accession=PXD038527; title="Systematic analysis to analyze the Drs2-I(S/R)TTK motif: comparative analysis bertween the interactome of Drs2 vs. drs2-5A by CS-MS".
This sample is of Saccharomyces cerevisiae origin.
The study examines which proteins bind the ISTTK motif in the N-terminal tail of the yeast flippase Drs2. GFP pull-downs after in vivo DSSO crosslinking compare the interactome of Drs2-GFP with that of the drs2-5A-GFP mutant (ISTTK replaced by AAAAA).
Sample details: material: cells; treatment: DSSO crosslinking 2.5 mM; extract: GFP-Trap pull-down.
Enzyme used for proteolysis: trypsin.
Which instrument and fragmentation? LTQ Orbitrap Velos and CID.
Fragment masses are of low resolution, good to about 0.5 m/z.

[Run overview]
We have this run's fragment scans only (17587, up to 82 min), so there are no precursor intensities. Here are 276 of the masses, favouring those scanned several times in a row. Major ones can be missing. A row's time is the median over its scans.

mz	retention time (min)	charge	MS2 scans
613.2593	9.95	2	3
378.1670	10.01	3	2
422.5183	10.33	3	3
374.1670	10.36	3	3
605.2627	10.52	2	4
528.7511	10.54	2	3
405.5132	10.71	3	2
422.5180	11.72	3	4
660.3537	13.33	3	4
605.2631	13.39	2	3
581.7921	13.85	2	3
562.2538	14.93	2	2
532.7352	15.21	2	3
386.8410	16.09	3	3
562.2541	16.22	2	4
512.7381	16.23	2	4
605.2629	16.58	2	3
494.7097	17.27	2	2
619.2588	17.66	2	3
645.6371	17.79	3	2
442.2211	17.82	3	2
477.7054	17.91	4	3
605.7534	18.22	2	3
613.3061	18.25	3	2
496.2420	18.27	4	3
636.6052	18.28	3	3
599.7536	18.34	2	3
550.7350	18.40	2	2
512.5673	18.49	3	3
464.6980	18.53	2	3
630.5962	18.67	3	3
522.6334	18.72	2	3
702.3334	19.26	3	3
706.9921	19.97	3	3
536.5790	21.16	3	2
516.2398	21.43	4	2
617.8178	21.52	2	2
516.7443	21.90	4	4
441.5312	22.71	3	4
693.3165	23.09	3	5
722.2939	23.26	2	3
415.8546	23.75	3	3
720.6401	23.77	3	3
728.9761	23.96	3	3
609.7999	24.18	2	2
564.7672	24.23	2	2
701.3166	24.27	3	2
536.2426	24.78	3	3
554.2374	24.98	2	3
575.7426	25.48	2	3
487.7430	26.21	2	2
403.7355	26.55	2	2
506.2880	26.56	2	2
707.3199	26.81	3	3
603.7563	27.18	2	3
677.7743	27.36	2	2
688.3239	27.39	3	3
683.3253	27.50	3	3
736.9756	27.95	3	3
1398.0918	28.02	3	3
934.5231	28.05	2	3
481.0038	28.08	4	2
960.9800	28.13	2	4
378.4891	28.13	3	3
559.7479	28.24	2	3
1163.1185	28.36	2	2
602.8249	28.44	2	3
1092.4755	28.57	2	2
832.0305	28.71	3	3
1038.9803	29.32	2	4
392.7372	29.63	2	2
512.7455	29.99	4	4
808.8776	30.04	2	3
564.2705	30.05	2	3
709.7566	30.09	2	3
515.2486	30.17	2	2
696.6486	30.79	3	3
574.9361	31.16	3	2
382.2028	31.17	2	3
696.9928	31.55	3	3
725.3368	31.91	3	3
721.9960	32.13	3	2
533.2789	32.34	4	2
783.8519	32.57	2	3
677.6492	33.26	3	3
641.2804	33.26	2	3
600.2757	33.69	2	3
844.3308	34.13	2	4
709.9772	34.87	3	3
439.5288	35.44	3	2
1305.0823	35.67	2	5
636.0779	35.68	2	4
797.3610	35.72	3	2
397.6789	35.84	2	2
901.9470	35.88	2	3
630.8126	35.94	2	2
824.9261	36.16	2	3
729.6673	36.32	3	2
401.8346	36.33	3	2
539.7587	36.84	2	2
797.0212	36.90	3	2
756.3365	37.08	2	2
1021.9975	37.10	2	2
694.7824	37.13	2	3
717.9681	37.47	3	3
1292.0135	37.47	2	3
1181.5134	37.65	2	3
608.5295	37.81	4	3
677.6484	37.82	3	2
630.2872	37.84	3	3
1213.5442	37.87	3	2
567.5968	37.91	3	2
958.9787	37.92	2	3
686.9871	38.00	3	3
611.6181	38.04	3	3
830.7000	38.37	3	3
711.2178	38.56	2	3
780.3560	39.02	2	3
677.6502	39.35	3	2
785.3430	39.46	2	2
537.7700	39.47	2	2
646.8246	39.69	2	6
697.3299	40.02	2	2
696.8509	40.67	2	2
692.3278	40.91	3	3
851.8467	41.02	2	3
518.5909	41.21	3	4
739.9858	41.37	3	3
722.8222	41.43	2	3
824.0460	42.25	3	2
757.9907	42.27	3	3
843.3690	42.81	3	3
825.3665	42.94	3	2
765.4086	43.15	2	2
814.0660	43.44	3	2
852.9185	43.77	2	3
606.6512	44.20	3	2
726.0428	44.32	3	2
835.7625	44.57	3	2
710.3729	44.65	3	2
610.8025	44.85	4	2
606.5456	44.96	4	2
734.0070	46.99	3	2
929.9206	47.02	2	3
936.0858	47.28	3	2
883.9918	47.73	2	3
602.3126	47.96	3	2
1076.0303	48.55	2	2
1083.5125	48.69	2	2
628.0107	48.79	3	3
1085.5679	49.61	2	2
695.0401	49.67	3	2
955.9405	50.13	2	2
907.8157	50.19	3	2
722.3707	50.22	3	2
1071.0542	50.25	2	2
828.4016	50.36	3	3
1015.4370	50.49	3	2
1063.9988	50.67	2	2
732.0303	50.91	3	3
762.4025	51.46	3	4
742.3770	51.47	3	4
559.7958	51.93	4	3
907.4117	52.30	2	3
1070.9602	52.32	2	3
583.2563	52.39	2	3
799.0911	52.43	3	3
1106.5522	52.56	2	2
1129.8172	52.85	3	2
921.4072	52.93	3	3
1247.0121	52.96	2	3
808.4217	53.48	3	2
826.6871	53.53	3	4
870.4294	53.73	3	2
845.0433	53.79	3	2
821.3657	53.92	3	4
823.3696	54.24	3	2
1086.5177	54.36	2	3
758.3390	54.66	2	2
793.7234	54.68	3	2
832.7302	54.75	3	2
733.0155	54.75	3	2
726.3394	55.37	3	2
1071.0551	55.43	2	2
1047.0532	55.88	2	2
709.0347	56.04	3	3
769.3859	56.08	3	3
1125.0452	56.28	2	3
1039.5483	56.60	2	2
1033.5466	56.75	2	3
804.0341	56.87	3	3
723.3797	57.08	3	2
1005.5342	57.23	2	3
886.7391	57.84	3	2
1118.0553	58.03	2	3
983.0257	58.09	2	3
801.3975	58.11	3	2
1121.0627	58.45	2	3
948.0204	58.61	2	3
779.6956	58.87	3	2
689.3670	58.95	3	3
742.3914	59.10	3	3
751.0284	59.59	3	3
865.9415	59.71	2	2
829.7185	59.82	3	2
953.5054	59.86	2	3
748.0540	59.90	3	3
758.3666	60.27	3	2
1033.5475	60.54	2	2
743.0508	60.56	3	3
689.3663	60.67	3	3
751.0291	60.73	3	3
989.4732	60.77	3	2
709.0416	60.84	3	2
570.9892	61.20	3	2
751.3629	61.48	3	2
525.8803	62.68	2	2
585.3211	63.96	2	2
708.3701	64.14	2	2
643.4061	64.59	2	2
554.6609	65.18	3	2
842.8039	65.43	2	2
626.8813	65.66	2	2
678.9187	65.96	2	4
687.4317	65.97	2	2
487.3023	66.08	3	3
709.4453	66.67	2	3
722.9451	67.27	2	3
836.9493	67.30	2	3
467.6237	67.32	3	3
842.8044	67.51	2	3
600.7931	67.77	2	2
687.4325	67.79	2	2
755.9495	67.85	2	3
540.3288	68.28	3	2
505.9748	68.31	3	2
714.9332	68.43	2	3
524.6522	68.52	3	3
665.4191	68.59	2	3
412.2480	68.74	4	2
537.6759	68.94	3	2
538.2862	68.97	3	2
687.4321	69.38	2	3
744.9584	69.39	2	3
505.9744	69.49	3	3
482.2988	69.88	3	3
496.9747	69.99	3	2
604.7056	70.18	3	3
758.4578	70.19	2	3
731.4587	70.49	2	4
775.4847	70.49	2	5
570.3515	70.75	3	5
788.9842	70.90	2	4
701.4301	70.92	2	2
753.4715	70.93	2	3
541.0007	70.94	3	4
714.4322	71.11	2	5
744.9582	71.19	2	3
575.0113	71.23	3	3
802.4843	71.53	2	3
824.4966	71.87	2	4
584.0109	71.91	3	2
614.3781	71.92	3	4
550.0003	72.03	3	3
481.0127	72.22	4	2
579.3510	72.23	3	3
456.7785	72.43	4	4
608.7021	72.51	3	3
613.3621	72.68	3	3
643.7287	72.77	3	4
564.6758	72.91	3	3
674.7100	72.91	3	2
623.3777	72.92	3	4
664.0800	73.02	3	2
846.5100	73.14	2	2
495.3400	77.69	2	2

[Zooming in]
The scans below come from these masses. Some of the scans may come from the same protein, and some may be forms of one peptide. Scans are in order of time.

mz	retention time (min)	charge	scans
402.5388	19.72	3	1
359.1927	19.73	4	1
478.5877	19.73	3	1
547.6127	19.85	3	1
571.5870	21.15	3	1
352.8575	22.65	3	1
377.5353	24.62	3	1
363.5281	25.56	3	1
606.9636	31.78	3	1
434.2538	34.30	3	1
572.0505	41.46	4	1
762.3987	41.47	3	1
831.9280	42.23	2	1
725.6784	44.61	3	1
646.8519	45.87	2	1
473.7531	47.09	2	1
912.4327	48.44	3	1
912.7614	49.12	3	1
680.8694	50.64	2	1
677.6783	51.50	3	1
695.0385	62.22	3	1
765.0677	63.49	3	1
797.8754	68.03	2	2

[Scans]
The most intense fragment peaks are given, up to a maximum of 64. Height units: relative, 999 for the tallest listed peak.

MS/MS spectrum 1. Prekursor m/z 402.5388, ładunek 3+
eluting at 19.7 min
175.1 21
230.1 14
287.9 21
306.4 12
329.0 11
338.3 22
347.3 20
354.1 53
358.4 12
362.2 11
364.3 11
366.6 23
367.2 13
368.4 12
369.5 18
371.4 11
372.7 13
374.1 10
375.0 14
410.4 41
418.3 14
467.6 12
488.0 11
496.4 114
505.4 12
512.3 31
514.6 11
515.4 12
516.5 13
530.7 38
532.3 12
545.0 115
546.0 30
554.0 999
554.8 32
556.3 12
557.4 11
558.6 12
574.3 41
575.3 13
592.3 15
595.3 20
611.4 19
Peak labels:
- 175.1: y1
- 410.4: y7++
- 496.4: y9++
- 512.3: y4
- 545.0: y10-H2O++
- 554.0: y10++
- 595.3: b6
Match: VN(+0.98)GDAHVISHR (probable, 95%)
Protein: Phosphatidylethanolamine N-methyltransferase (CHO2, P05374)

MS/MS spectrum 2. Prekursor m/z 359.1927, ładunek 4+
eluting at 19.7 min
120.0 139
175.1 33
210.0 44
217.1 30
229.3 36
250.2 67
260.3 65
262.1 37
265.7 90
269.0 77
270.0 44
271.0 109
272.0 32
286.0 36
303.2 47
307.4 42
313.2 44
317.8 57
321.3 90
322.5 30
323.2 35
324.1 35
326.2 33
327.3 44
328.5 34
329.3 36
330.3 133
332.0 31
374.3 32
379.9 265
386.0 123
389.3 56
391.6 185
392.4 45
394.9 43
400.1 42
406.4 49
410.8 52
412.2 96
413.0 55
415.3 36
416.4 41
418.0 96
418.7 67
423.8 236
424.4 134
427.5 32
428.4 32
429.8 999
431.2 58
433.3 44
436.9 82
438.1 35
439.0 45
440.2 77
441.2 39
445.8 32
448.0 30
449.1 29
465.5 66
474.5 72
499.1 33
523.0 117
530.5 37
Peak labels:
- 120.0: Imm-F
- 175.1: y1
- 262.1: b2
- 265.7: y4++
- 303.2: y2
- 391.6: y10+++
- 429.8: y11+++
- 436.9: y7++
- 523.0: y9++
Match: FNKDGNVEVQKR (confident, 99%)
Protein: Glutathione reductase (GLR1, P41921)

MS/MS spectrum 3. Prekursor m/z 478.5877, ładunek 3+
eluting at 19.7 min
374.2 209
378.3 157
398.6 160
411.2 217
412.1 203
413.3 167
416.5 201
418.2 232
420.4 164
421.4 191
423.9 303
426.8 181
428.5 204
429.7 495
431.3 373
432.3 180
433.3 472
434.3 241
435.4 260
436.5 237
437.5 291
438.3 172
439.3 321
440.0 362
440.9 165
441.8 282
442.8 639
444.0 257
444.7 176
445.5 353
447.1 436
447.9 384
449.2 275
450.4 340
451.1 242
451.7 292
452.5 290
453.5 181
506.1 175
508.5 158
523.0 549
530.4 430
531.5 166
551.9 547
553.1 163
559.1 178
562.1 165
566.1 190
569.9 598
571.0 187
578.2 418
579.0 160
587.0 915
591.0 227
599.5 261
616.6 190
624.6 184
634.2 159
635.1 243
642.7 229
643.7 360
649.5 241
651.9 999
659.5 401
Peak labels:
- 431.3: y3
- 523.0: y9++
- 530.4: y4
- 531.5: y4 iso1
- 587.0: y10++
- 659.5: y5
Match: FNKDGNVEVQKR (confident, 99%)
Protein: Glutathione reductase (GLR1, P41921)

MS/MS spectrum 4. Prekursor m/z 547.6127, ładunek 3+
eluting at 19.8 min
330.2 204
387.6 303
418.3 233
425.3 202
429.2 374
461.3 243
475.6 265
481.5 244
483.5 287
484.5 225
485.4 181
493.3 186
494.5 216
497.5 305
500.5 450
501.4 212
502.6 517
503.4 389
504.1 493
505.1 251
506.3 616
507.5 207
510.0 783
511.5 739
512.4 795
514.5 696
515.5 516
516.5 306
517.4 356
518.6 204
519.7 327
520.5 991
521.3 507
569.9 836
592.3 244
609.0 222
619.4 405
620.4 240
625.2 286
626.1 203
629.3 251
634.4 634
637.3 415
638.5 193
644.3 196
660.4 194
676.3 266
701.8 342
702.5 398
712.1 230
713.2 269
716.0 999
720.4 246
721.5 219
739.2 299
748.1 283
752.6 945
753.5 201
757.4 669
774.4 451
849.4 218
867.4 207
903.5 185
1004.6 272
Peak labels:
- 387.6: y7++
- 425.3: b4
- 461.3: y4
- 609.0: y11++
- 637.3: b6
- 638.5: b6 iso1
- 644.3: y12++
- 660.4: y6
- 701.8: y13++
- 748.1: b14++
- 752.6: y14++
- 774.4: y7
- 849.4: b8-H2O
- 867.4: b8
- 903.5: y8
- 1004.6: y9
Match: HTDAIVTENKANAEK (confident, 99%)
Protein: Gamma-glutamyl phosphate reductase (PRO2, P54885)

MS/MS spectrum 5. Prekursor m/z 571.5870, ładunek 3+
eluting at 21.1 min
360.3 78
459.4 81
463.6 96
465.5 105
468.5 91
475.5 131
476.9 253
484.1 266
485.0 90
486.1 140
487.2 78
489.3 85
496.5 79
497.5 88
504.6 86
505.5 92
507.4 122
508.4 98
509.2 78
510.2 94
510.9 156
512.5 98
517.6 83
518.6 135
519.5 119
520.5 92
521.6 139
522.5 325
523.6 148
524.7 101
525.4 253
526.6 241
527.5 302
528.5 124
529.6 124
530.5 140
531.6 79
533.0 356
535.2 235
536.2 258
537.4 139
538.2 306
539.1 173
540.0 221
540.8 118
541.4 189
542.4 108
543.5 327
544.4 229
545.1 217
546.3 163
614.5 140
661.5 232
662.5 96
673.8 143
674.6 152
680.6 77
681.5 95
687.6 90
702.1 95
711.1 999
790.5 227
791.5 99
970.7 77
Peak labels: no ion series assigned
Match: not identified

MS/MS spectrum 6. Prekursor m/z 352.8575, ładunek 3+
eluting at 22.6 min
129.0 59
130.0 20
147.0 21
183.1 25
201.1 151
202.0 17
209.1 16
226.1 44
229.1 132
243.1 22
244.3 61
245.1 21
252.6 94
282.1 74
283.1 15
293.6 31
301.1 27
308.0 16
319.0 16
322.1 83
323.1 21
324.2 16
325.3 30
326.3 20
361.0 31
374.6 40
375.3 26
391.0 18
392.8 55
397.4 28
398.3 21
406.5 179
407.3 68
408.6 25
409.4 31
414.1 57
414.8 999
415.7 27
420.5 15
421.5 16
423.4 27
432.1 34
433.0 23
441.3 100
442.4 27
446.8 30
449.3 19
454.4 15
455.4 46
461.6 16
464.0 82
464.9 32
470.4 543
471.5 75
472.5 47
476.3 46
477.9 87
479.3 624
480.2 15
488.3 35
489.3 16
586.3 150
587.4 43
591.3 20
Peak labels:
- 201.1: a2
- 229.1: b2
- 414.8: y6++
- 470.4: y7-H2O++
- 479.3: y7++
- 586.3: y4
- 587.4: y4 iso1
Match: VENKPQWR (confident, 99%)
Protein: Phospholipid-transporting ATPase accessory subunit CDC50 (CDC50, P25656)

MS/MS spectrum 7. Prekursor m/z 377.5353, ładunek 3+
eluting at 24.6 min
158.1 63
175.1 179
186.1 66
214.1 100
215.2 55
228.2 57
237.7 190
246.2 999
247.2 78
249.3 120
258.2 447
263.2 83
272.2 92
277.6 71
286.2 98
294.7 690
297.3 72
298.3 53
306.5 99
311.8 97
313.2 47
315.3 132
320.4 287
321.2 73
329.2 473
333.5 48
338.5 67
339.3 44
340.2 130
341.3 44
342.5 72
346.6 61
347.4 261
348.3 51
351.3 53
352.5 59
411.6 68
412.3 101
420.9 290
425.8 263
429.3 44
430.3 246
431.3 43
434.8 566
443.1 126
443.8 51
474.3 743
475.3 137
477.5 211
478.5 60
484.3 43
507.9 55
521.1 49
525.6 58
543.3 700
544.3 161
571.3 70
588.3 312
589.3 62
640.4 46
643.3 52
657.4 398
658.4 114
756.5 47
Peak labels:
- 175.1: y1
- 237.7: y4++
- 246.2: y2
- 263.2: b5-H2O++
- 272.2: b2 or b5++
- 294.7: y5++
- 320.4: b6-H2O++
- 329.2: b3 or b6++
- 351.3: y6++
- 412.3: b4-H2O
- 430.3: b4 or y8++
- 443.1: b8++
- 474.3: y4
- 475.3: y4 iso1
- 543.3: b5
- 544.3: b5 iso1
- 571.3: y5-NH3
- 588.3: y5
- 589.3: y5 iso1
- 640.4: b6-NH3
- 657.4: b6
- 658.4: b6 iso1
- 756.5: b7
Match: DRGTINVEAR (confident, 99%)
Protein: Phosphatidylethanolamine N-methyltransferase (CHO2, P05374)

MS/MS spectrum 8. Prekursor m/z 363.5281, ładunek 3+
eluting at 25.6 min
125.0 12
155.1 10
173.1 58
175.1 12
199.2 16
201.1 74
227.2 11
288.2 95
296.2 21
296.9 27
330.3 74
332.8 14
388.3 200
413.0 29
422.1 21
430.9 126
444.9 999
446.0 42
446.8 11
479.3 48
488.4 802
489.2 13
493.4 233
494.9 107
Peak labels:
- 173.1: y3++
- 201.1: a2
- 288.2: y2
- 330.3: b3
- 430.9: y8++
- 479.3: y9-H2O++
- 488.4: y9++
Match: LDTDKNGGLR (confident, 99%)
Protein: Calcium-transporting ATPase 1 (PMR1, P13586)

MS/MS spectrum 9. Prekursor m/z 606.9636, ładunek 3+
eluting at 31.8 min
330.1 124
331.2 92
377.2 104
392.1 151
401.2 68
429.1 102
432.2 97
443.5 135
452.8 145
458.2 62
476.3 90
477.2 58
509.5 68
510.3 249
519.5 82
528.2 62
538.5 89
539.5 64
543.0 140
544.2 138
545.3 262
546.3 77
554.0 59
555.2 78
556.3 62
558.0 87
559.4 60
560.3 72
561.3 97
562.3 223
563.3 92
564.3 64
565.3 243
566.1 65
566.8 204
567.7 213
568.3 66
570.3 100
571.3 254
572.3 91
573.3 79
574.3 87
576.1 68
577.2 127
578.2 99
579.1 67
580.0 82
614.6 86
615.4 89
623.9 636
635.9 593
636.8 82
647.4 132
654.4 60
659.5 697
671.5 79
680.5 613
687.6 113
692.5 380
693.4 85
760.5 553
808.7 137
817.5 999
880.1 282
Peak labels:
- 377.2: y3
- 452.8: y8++
- 476.3: y4
- 510.3: y9++
- 555.2: b5-H2O
- 566.8: y10++
- 623.9: y11++
- 647.4: y6
- 680.5: y12++
- 760.5: y13++
- 817.5: y14++
Match: ANNC(+57.02)INLDEKGNVTTR (confident, 99%)
Protein: Inositol-3-phosphate synthase (INO1, P11986)

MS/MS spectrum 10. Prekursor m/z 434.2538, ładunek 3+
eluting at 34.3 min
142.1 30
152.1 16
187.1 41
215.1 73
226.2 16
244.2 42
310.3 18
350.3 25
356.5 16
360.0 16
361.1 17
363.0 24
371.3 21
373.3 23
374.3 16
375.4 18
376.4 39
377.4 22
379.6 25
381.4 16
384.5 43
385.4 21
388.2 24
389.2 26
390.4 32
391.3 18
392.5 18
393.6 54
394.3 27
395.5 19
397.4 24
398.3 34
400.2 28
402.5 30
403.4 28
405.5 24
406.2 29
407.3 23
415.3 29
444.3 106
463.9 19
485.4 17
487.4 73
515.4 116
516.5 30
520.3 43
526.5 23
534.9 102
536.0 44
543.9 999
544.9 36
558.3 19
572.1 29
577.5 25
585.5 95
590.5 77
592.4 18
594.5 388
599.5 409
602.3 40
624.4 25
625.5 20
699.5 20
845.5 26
Peak labels:
- 187.1: a2
- 215.1: b2
- 244.2: y2
- 350.3: b6++
- 444.3: y4
- 487.4: y9++
- 515.4: y5
- 516.5: y5 iso1
- 534.9: y10-H2O++
- 543.9: y10++
- 585.5: y11-H2O++
- 594.5: y11++
- 602.3: y6
- 699.5: b6
- 845.5: y8
Match: LTLKNESASLPK (confident, 99%)
Protein: Phospholipid-transporting ATPase accessory subunit CDC50 (CDC50, P25656)

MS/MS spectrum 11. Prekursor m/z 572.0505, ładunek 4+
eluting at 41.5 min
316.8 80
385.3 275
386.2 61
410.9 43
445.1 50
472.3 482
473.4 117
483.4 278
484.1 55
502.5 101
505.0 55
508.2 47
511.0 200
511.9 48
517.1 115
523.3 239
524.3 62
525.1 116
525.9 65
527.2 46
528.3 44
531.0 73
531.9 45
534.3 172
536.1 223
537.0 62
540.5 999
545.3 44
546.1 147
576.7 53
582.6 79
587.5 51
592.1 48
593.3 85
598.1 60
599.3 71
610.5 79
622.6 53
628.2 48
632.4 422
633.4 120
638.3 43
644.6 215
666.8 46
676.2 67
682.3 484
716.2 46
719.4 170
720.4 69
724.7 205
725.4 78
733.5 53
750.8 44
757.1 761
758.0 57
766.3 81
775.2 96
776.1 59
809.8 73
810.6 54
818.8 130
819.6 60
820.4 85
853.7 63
Peak labels:
- 385.3: y3
- 386.2: y3 iso1
- 472.3: y4
- 473.4: y4 iso1
- 523.3: b5-H2O or b14+++
- 632.4: y5
- 633.4: y5 iso1
- 638.3: b6
- 644.6: y17+++
- 682.3: y18+++
- 719.4: y6
- 720.4: y6 iso1
- 775.2: b14-H2O++
- 820.4: y7
Match: QILGEPIKKDDLDTSC(+57.02)SPIR (confident, 99%)
Protein: Phospholipid-transporting ATPase accessory subunit CDC50 (CDC50, P25656)

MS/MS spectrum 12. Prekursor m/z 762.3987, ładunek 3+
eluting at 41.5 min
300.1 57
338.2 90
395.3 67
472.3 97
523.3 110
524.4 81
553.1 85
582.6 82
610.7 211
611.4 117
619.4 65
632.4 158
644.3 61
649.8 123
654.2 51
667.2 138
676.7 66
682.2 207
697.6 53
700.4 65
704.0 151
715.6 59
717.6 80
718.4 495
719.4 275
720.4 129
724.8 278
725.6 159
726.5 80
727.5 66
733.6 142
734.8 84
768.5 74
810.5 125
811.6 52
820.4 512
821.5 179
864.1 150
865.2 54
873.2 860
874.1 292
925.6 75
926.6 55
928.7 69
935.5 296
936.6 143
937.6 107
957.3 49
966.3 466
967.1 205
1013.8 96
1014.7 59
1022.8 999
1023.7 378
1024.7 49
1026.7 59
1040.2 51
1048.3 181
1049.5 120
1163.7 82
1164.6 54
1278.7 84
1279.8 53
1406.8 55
The same neutral mass as scan 11, in a different charge state and at about the same time. The peaks in common include that scan's y4, y5, y6, y7 and y18+++.
Peak labels:
- 338.2: b3-NH3
- 395.3: b4-NH3
- 472.3: y4
- 523.3: b5-H2O or b14+++
- 582.6: y10++ or y15+++
- 619.4: b11++
- 632.4: y5
- 667.2: b12-H2O++ or b18+++
- 682.2: y18+++
- 704.0: y12++
- 719.4: y6
- 720.4: y6 iso1
- 733.6: b13++
- 820.4: y7
- 821.5: y7 iso1
- 864.1: y15-H2O++
- 873.2: y15++
- 928.7: y16-H2O++
- 935.5: y8
- 936.6: y8 iso1
- 966.3: y17++
- 1013.8: y18-H2O++
- 1022.8: y18++
- 1163.7: y10
- 1164.6: y10 iso1
- 1278.7: y11
- 1279.8: y11 iso1
- 1406.8: y12
Match: QILGEPIKKDDLDTSC(+57.02)SPIR (confident, 99%)
Protein: Phospholipid-transporting ATPase accessory subunit CDC50 (CDC50, P25656)

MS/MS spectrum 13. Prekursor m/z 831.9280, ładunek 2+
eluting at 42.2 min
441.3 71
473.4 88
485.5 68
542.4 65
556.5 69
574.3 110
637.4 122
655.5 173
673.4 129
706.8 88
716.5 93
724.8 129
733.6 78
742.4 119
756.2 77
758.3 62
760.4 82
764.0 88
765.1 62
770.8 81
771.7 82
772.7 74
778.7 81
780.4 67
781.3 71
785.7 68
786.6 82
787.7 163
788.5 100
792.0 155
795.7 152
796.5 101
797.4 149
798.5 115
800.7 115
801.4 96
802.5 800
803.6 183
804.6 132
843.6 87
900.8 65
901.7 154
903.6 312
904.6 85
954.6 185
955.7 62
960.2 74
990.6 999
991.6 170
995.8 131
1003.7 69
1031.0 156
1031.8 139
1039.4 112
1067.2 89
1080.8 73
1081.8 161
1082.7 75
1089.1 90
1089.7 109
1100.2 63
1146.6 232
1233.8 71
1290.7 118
Peak labels:
- 473.4: y4
- 556.5: b7-H2O
- 574.3: b7
- 655.5: b8-H2O
- 673.4: b8
- 742.4: b9-H2O
- 760.4: b9
- 802.5: y7
- 803.6: y7 iso1
- 903.6: y8
- 904.6: y8 iso1
- 990.6: y9
- 991.6: y9 iso1
- 1089.7: y10
- 1146.6: y11
- 1290.7: y13
Match: TISAGSGVSTPTMALNR (confident, 99%)
Protein: Protein ECM30 (ECM30, Q06673)

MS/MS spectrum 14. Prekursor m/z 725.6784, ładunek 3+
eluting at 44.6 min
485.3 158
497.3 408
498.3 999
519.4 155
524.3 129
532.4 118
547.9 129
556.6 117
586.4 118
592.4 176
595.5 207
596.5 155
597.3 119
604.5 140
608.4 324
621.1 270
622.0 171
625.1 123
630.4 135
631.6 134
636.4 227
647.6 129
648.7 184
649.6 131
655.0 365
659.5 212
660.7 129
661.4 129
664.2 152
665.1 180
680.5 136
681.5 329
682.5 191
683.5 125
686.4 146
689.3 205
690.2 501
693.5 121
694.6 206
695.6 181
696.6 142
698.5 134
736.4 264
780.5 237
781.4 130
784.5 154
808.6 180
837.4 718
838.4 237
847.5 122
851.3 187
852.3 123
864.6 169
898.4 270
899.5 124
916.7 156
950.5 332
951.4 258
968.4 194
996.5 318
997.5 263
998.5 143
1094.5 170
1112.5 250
Peak labels:
- 524.3: b5-H2O
- 532.4: b9++
- 604.5: b11++
- 608.4: y5
- 630.4: y11++
- 736.4: y6
- 784.5: b14++
- 837.4: y7
- 838.4: y7 iso1
- 864.6: b15++
- 968.4: y8
- 1112.5: y10
Match: EGVKQPNYFGSMTQC(+57.02)STLK (probable, 90%)
Protein: Inositol-3-phosphate synthase (INO1, P11986)

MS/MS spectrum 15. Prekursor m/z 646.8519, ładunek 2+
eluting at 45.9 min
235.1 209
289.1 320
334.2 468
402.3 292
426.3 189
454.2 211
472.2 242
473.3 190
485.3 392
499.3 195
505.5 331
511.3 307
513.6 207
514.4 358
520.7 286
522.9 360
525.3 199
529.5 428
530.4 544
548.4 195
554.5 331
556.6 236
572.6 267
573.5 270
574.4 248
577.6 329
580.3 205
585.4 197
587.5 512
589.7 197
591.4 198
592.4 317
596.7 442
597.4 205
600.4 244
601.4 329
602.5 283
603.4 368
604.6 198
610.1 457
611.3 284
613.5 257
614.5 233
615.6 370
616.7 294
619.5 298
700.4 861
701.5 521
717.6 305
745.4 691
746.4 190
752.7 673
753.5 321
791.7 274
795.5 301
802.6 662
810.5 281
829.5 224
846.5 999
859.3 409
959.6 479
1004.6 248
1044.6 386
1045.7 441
Peak labels:
- 235.1: b2
- 289.1: y3
- 334.2: b3
- 402.3: y4
- 473.3: y5
- 530.4: y6
- 548.4: b5
- 603.4: y12++
- 745.4: y8
- 846.5: y9
- 959.6: y10
- 1004.6: b10
Match: SFVLTTNGAIGGR (confident, 99%)
Protein: Phospholipid-transporting ATPase accessory subunit CDC50 (CDC50, P25656)

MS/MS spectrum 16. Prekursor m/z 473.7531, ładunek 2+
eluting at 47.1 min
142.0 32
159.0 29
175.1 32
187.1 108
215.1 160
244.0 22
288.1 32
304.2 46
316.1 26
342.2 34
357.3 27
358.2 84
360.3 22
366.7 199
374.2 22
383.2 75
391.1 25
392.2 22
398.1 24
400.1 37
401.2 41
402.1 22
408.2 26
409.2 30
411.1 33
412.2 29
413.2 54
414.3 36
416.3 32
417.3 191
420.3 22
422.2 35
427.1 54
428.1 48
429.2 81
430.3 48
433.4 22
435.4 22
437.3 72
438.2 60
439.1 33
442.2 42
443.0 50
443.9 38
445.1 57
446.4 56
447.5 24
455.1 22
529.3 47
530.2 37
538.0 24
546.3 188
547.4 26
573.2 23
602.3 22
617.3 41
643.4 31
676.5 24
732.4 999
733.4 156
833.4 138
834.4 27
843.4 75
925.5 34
Peak labels:
- 159.0: Imm-W
- 175.1: y1
- 187.1: a2
- 215.1: b2
- 304.2: y2
- 366.7: y5++
- 383.2: b3-H2O
- 401.2: b3
- 417.3: y3
- 529.3: y4-NH3
- 546.3: y4
- 547.4: y4 iso1
- 643.4: b5
- 732.4: y5
- 733.4: y5 iso1
- 833.4: y6
- 834.4: y6 iso1
Match: ITWELER (confident, 99%)
Protein: Factor arrest protein 8 (FAR8, Q05040)

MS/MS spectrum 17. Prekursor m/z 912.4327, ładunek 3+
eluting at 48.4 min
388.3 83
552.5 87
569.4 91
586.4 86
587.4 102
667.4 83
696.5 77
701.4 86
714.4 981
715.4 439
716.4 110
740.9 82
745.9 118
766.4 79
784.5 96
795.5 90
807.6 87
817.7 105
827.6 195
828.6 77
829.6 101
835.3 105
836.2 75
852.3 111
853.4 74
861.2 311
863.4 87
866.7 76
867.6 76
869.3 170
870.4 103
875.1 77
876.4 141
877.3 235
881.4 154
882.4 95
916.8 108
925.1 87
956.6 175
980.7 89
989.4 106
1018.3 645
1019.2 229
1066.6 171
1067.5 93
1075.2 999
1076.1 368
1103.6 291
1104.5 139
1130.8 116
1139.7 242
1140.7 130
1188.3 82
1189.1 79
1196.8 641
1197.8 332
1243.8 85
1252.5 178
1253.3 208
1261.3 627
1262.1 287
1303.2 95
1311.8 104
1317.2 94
Peak labels:
- 388.3: y3
- 552.5: y9++
- 587.4: b5
- 701.4: b6
- 714.4: y6
- 715.4: y6 iso1
- 817.7: y13++
- 827.6: y7
- 828.6: y7 iso1
- 861.2: y14++
- 869.3: b8-H2O
- 881.4: b15-H2O++
- 925.1: y15++
- 956.6: y8
- 989.4: y16++
- 1018.3: y17++
- 1075.2: y18++
- 1103.6: y9
- 1104.5: y9 iso1
- 1139.7: y19++
- 1196.8: y20++
- 1261.3: y21++
- 1311.8: y22++
Match: LTENENGEQSC(+57.02)ELQFEIPNDIKK (confident, 99%)
Protein: Phospholipid-transporting ATPase accessory subunit CDC50 (CDC50, P25656)

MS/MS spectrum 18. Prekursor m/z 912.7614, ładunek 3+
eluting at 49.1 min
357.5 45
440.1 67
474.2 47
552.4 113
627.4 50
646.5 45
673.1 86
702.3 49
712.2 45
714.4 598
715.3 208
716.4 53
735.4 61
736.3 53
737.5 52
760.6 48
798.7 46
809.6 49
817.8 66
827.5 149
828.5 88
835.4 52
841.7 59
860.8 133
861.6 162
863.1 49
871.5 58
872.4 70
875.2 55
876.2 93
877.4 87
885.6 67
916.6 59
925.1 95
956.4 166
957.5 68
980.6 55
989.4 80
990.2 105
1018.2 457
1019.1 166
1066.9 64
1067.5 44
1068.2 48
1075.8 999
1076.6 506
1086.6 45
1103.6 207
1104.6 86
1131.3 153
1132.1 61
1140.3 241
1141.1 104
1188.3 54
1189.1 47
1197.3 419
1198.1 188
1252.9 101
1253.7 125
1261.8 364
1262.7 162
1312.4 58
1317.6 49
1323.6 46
Against scan 17, the neutral mass is about 0.99 Da heavier. Shared peaks include scan 17's y6, y7, y8, y9, y14++, y15++, y16++ and y17++.
Peak labels:
- 440.1: b4-H2O
- 552.4: y9++ or b10++
- 673.1: y11++
- 702.3: b6
- 714.4: y6
- 715.3: y6 iso1
- 827.5: y7
- 828.5: y7 iso1
- 860.8: y14++
- 925.1: y15++
- 956.4: y8
- 957.5: y8 iso1
- 989.4: y16++
- 1018.2: y17++
- 1075.8: y18++
- 1086.6: y9-NH3
- 1103.6: y9
- 1104.6: y9 iso1
- 1140.3: y19++
- 1197.3: y20++
- 1261.8: y21++
Match: LTENEN(+0.98)GEQSC(+57.02)ELQFEIPNDIKK (probable, 95%)
Protein: Phospholipid-transporting ATPase accessory subunit CDC50 (CDC50, P25656)

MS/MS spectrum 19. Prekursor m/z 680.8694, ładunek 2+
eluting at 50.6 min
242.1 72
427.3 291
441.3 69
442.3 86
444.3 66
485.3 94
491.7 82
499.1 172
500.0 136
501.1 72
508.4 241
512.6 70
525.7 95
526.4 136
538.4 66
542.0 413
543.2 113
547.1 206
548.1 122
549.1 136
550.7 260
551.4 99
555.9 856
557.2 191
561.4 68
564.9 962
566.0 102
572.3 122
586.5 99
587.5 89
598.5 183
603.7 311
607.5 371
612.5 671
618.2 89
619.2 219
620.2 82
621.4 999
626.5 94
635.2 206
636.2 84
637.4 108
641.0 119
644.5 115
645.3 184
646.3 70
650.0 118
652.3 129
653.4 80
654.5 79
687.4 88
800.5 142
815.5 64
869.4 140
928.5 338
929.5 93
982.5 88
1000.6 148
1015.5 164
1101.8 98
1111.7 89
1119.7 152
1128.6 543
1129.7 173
Peak labels:
- 242.1: b2
- 427.3: b4-NH3
- 444.3: b4
- 561.4: y5
- 564.9: b10++
- 572.3: b5
- 621.4: b11++
- 687.4: b6
- 800.5: b7
- 928.5: b8
- 929.5: b8 iso1
- 1015.5: b9
- 1111.7: b10-NH3
- 1119.7: y10
- 1128.6: b10
- 1129.7: b10 iso1
Match: LQSDKDLQSLLT (confident, 99%)
Protein: Coupling of ubiquitin conjugation to ER degradation protein 1 (CUE1, P38428)

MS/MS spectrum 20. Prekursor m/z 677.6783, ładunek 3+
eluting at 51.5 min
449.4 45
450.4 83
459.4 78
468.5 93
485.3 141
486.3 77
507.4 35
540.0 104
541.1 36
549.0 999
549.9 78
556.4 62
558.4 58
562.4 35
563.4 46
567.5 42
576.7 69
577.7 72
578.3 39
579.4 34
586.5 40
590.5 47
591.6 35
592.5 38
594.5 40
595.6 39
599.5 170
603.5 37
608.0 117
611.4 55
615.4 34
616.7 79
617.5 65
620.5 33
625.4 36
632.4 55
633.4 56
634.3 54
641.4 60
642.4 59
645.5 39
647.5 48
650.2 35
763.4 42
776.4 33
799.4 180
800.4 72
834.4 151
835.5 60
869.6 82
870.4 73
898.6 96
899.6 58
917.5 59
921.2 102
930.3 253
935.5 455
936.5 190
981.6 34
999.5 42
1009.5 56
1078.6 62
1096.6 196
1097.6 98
Peak labels:
- 468.5: b9++
- 540.0: y9-H2O++
- 549.0: y9++
- 556.4: y4
- 599.5: y10++
- 608.0: b12-H2O++
- 799.4: y6
- 800.4: y6 iso1
- 834.4: b8
- 835.5: b8 iso1
- 869.6: b16++
- 898.6: y7
- 899.6: y7 iso1
- 917.5: b9-H2O
- 921.2: y16-H2O++
- 930.3: y16++
- 935.5: b9
- 936.5: b9 iso1
- 999.5: y8
- 1096.6: y9
- 1097.6: y9 iso1
Match: TASGRFDVTPTVQDYVFK (confident, 99%)
Protein: Inositol-3-phosphate synthase (INO1, P11986)

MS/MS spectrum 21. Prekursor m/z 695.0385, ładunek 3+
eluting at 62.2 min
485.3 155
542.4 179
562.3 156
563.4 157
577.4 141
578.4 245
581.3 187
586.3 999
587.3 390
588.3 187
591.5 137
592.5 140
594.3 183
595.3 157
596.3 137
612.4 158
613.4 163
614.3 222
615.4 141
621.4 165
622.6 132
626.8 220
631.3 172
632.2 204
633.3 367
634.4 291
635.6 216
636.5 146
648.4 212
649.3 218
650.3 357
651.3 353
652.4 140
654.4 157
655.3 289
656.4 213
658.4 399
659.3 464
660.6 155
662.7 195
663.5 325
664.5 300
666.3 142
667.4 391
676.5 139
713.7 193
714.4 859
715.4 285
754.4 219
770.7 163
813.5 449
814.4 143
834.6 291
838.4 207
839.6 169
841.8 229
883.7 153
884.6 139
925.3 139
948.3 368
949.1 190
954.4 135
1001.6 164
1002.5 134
Peak labels: no ion series assigned
Match: no peptide assigned

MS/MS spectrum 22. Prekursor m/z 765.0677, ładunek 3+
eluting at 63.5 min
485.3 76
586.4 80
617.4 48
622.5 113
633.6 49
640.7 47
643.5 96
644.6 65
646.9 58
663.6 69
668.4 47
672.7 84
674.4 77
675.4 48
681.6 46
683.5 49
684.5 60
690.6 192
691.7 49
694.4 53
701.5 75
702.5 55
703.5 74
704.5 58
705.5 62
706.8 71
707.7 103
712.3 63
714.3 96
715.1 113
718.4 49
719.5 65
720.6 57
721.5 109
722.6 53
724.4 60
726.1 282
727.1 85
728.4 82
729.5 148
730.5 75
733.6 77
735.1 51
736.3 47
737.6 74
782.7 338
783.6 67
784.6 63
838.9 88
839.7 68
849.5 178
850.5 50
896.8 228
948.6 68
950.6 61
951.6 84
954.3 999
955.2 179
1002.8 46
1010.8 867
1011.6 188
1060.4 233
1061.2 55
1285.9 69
Peak labels:
- 617.4: b6
- 646.9: y11++
- 672.7: b13++
- 674.4: y6
- 690.6: y12++
- 712.3: b7-H2O
- 726.1: y13++
- 782.7: y14++
- 838.9: y15++
- 896.8: y16++
- 950.6: y8
- 954.3: y17++
- 1010.8: y18++
- 1060.4: y19++
Match: SSVIDDIIASNDILYNDKLGK (confident, 99%)
Protein: Inositol-3-phosphate synthase (INO1, P11986)

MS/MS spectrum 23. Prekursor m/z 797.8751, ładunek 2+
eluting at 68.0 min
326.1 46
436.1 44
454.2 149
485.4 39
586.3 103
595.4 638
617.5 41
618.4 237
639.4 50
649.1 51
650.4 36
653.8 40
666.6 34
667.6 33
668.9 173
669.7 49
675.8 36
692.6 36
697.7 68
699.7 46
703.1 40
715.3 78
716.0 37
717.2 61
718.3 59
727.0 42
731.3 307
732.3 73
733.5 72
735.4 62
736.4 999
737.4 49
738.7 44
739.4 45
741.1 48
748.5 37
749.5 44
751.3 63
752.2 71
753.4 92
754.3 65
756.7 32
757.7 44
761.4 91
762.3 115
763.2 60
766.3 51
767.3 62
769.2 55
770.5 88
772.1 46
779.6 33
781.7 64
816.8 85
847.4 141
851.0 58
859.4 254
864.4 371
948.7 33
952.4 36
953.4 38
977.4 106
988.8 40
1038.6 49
Peak labels:
- 586.3: y10-H2O++
- 595.4: y10++
- 618.4: b5
- 639.4: y5
- 668.9: y11++
- 731.3: b6
- 732.3: b6 iso1
- 736.4: y6
- 737.4: y6 iso1
- 847.4: y7-NH3
- 859.4: b7
- 864.4: y7
- 977.4: y8
Match: (-17.03)-QFFPDLQPTDFEK (confident, 99%)
Protein: Protein translocation protein SEC63 (SEC63, P14906)

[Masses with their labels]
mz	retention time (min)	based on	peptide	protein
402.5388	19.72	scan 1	VN(+0.98)GDAHVISHR	CHO2
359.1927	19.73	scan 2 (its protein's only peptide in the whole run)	FNKDGNVEVQKR	GLR1 (rests on one peptide)
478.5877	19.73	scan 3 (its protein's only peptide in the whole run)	FNKDGNVEVQKR	GLR1 (rests on one peptide)
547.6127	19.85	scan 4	HTDAIVTENKANAEK	PRO2
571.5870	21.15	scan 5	unknown	-
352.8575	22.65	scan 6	VENKPQWR	CDC50
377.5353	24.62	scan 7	DRGTINVEAR	CHO2
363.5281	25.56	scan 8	LDTDKNGGLR	PMR1
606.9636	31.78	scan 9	ANNC(+57.02)INLDEKGNVTTR	INO1
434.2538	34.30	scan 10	LTLKNESASLPK	CDC50
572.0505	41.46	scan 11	QILGEPIKKDDLDTSC(+57.02)SPIR	CDC50
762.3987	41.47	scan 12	QILGEPIKKDDLDTSC(+57.02)SPIR	CDC50
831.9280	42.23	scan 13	TISAGSGVSTPTMALNR	ECM30
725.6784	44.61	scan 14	EGVKQPNYFGSMTQC(+57.02)STLK	INO1
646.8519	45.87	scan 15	SFVLTTNGAIGGR	CDC50
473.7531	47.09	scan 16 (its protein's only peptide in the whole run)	ITWELER	FAR8 (rests on one peptide)
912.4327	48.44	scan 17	LTENENGEQSC(+57.02)ELQFEIPNDIKK	CDC50
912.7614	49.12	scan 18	LTENEN(+0.98)GEQSC(+57.02)ELQFEIPNDIKK	CDC50
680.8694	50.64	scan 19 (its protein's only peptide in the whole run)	LQSDKDLQSLLT	CUE1 (rests on one peptide)
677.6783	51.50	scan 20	TASGRFDVTPTVQDYVFK	INO1
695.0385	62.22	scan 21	unknown	-
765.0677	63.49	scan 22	SSVIDDIIASNDILYNDKLGK	INO1
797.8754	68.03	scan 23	(-17.03)-QFFPDLQPTDFEK	SEC63

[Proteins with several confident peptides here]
- Scans 1 and 7: 2 peptides of Phosphatidylethanolamine N-methyltransferase (CHO2, P05374). These scans cover residues 18-27 and 847-857 of its 869 residues.
- Scans 6, 10, 11, 12, 15, 17 and 18: 5 peptides of Phospholipid-transporting ATPase accessory subunit CDC50 (CDC50, P25656). These scans cover residues 105-135, 161-180, 284-295 and 316-328 of its 391 residues.
- Scans 9, 14, 20 and 22: 4 peptides of Inositol-3-phosphate synthase (INO1, P11986). These scans cover residues 40-57, 98-116, 199-214 and 374-394 of its 533 residues.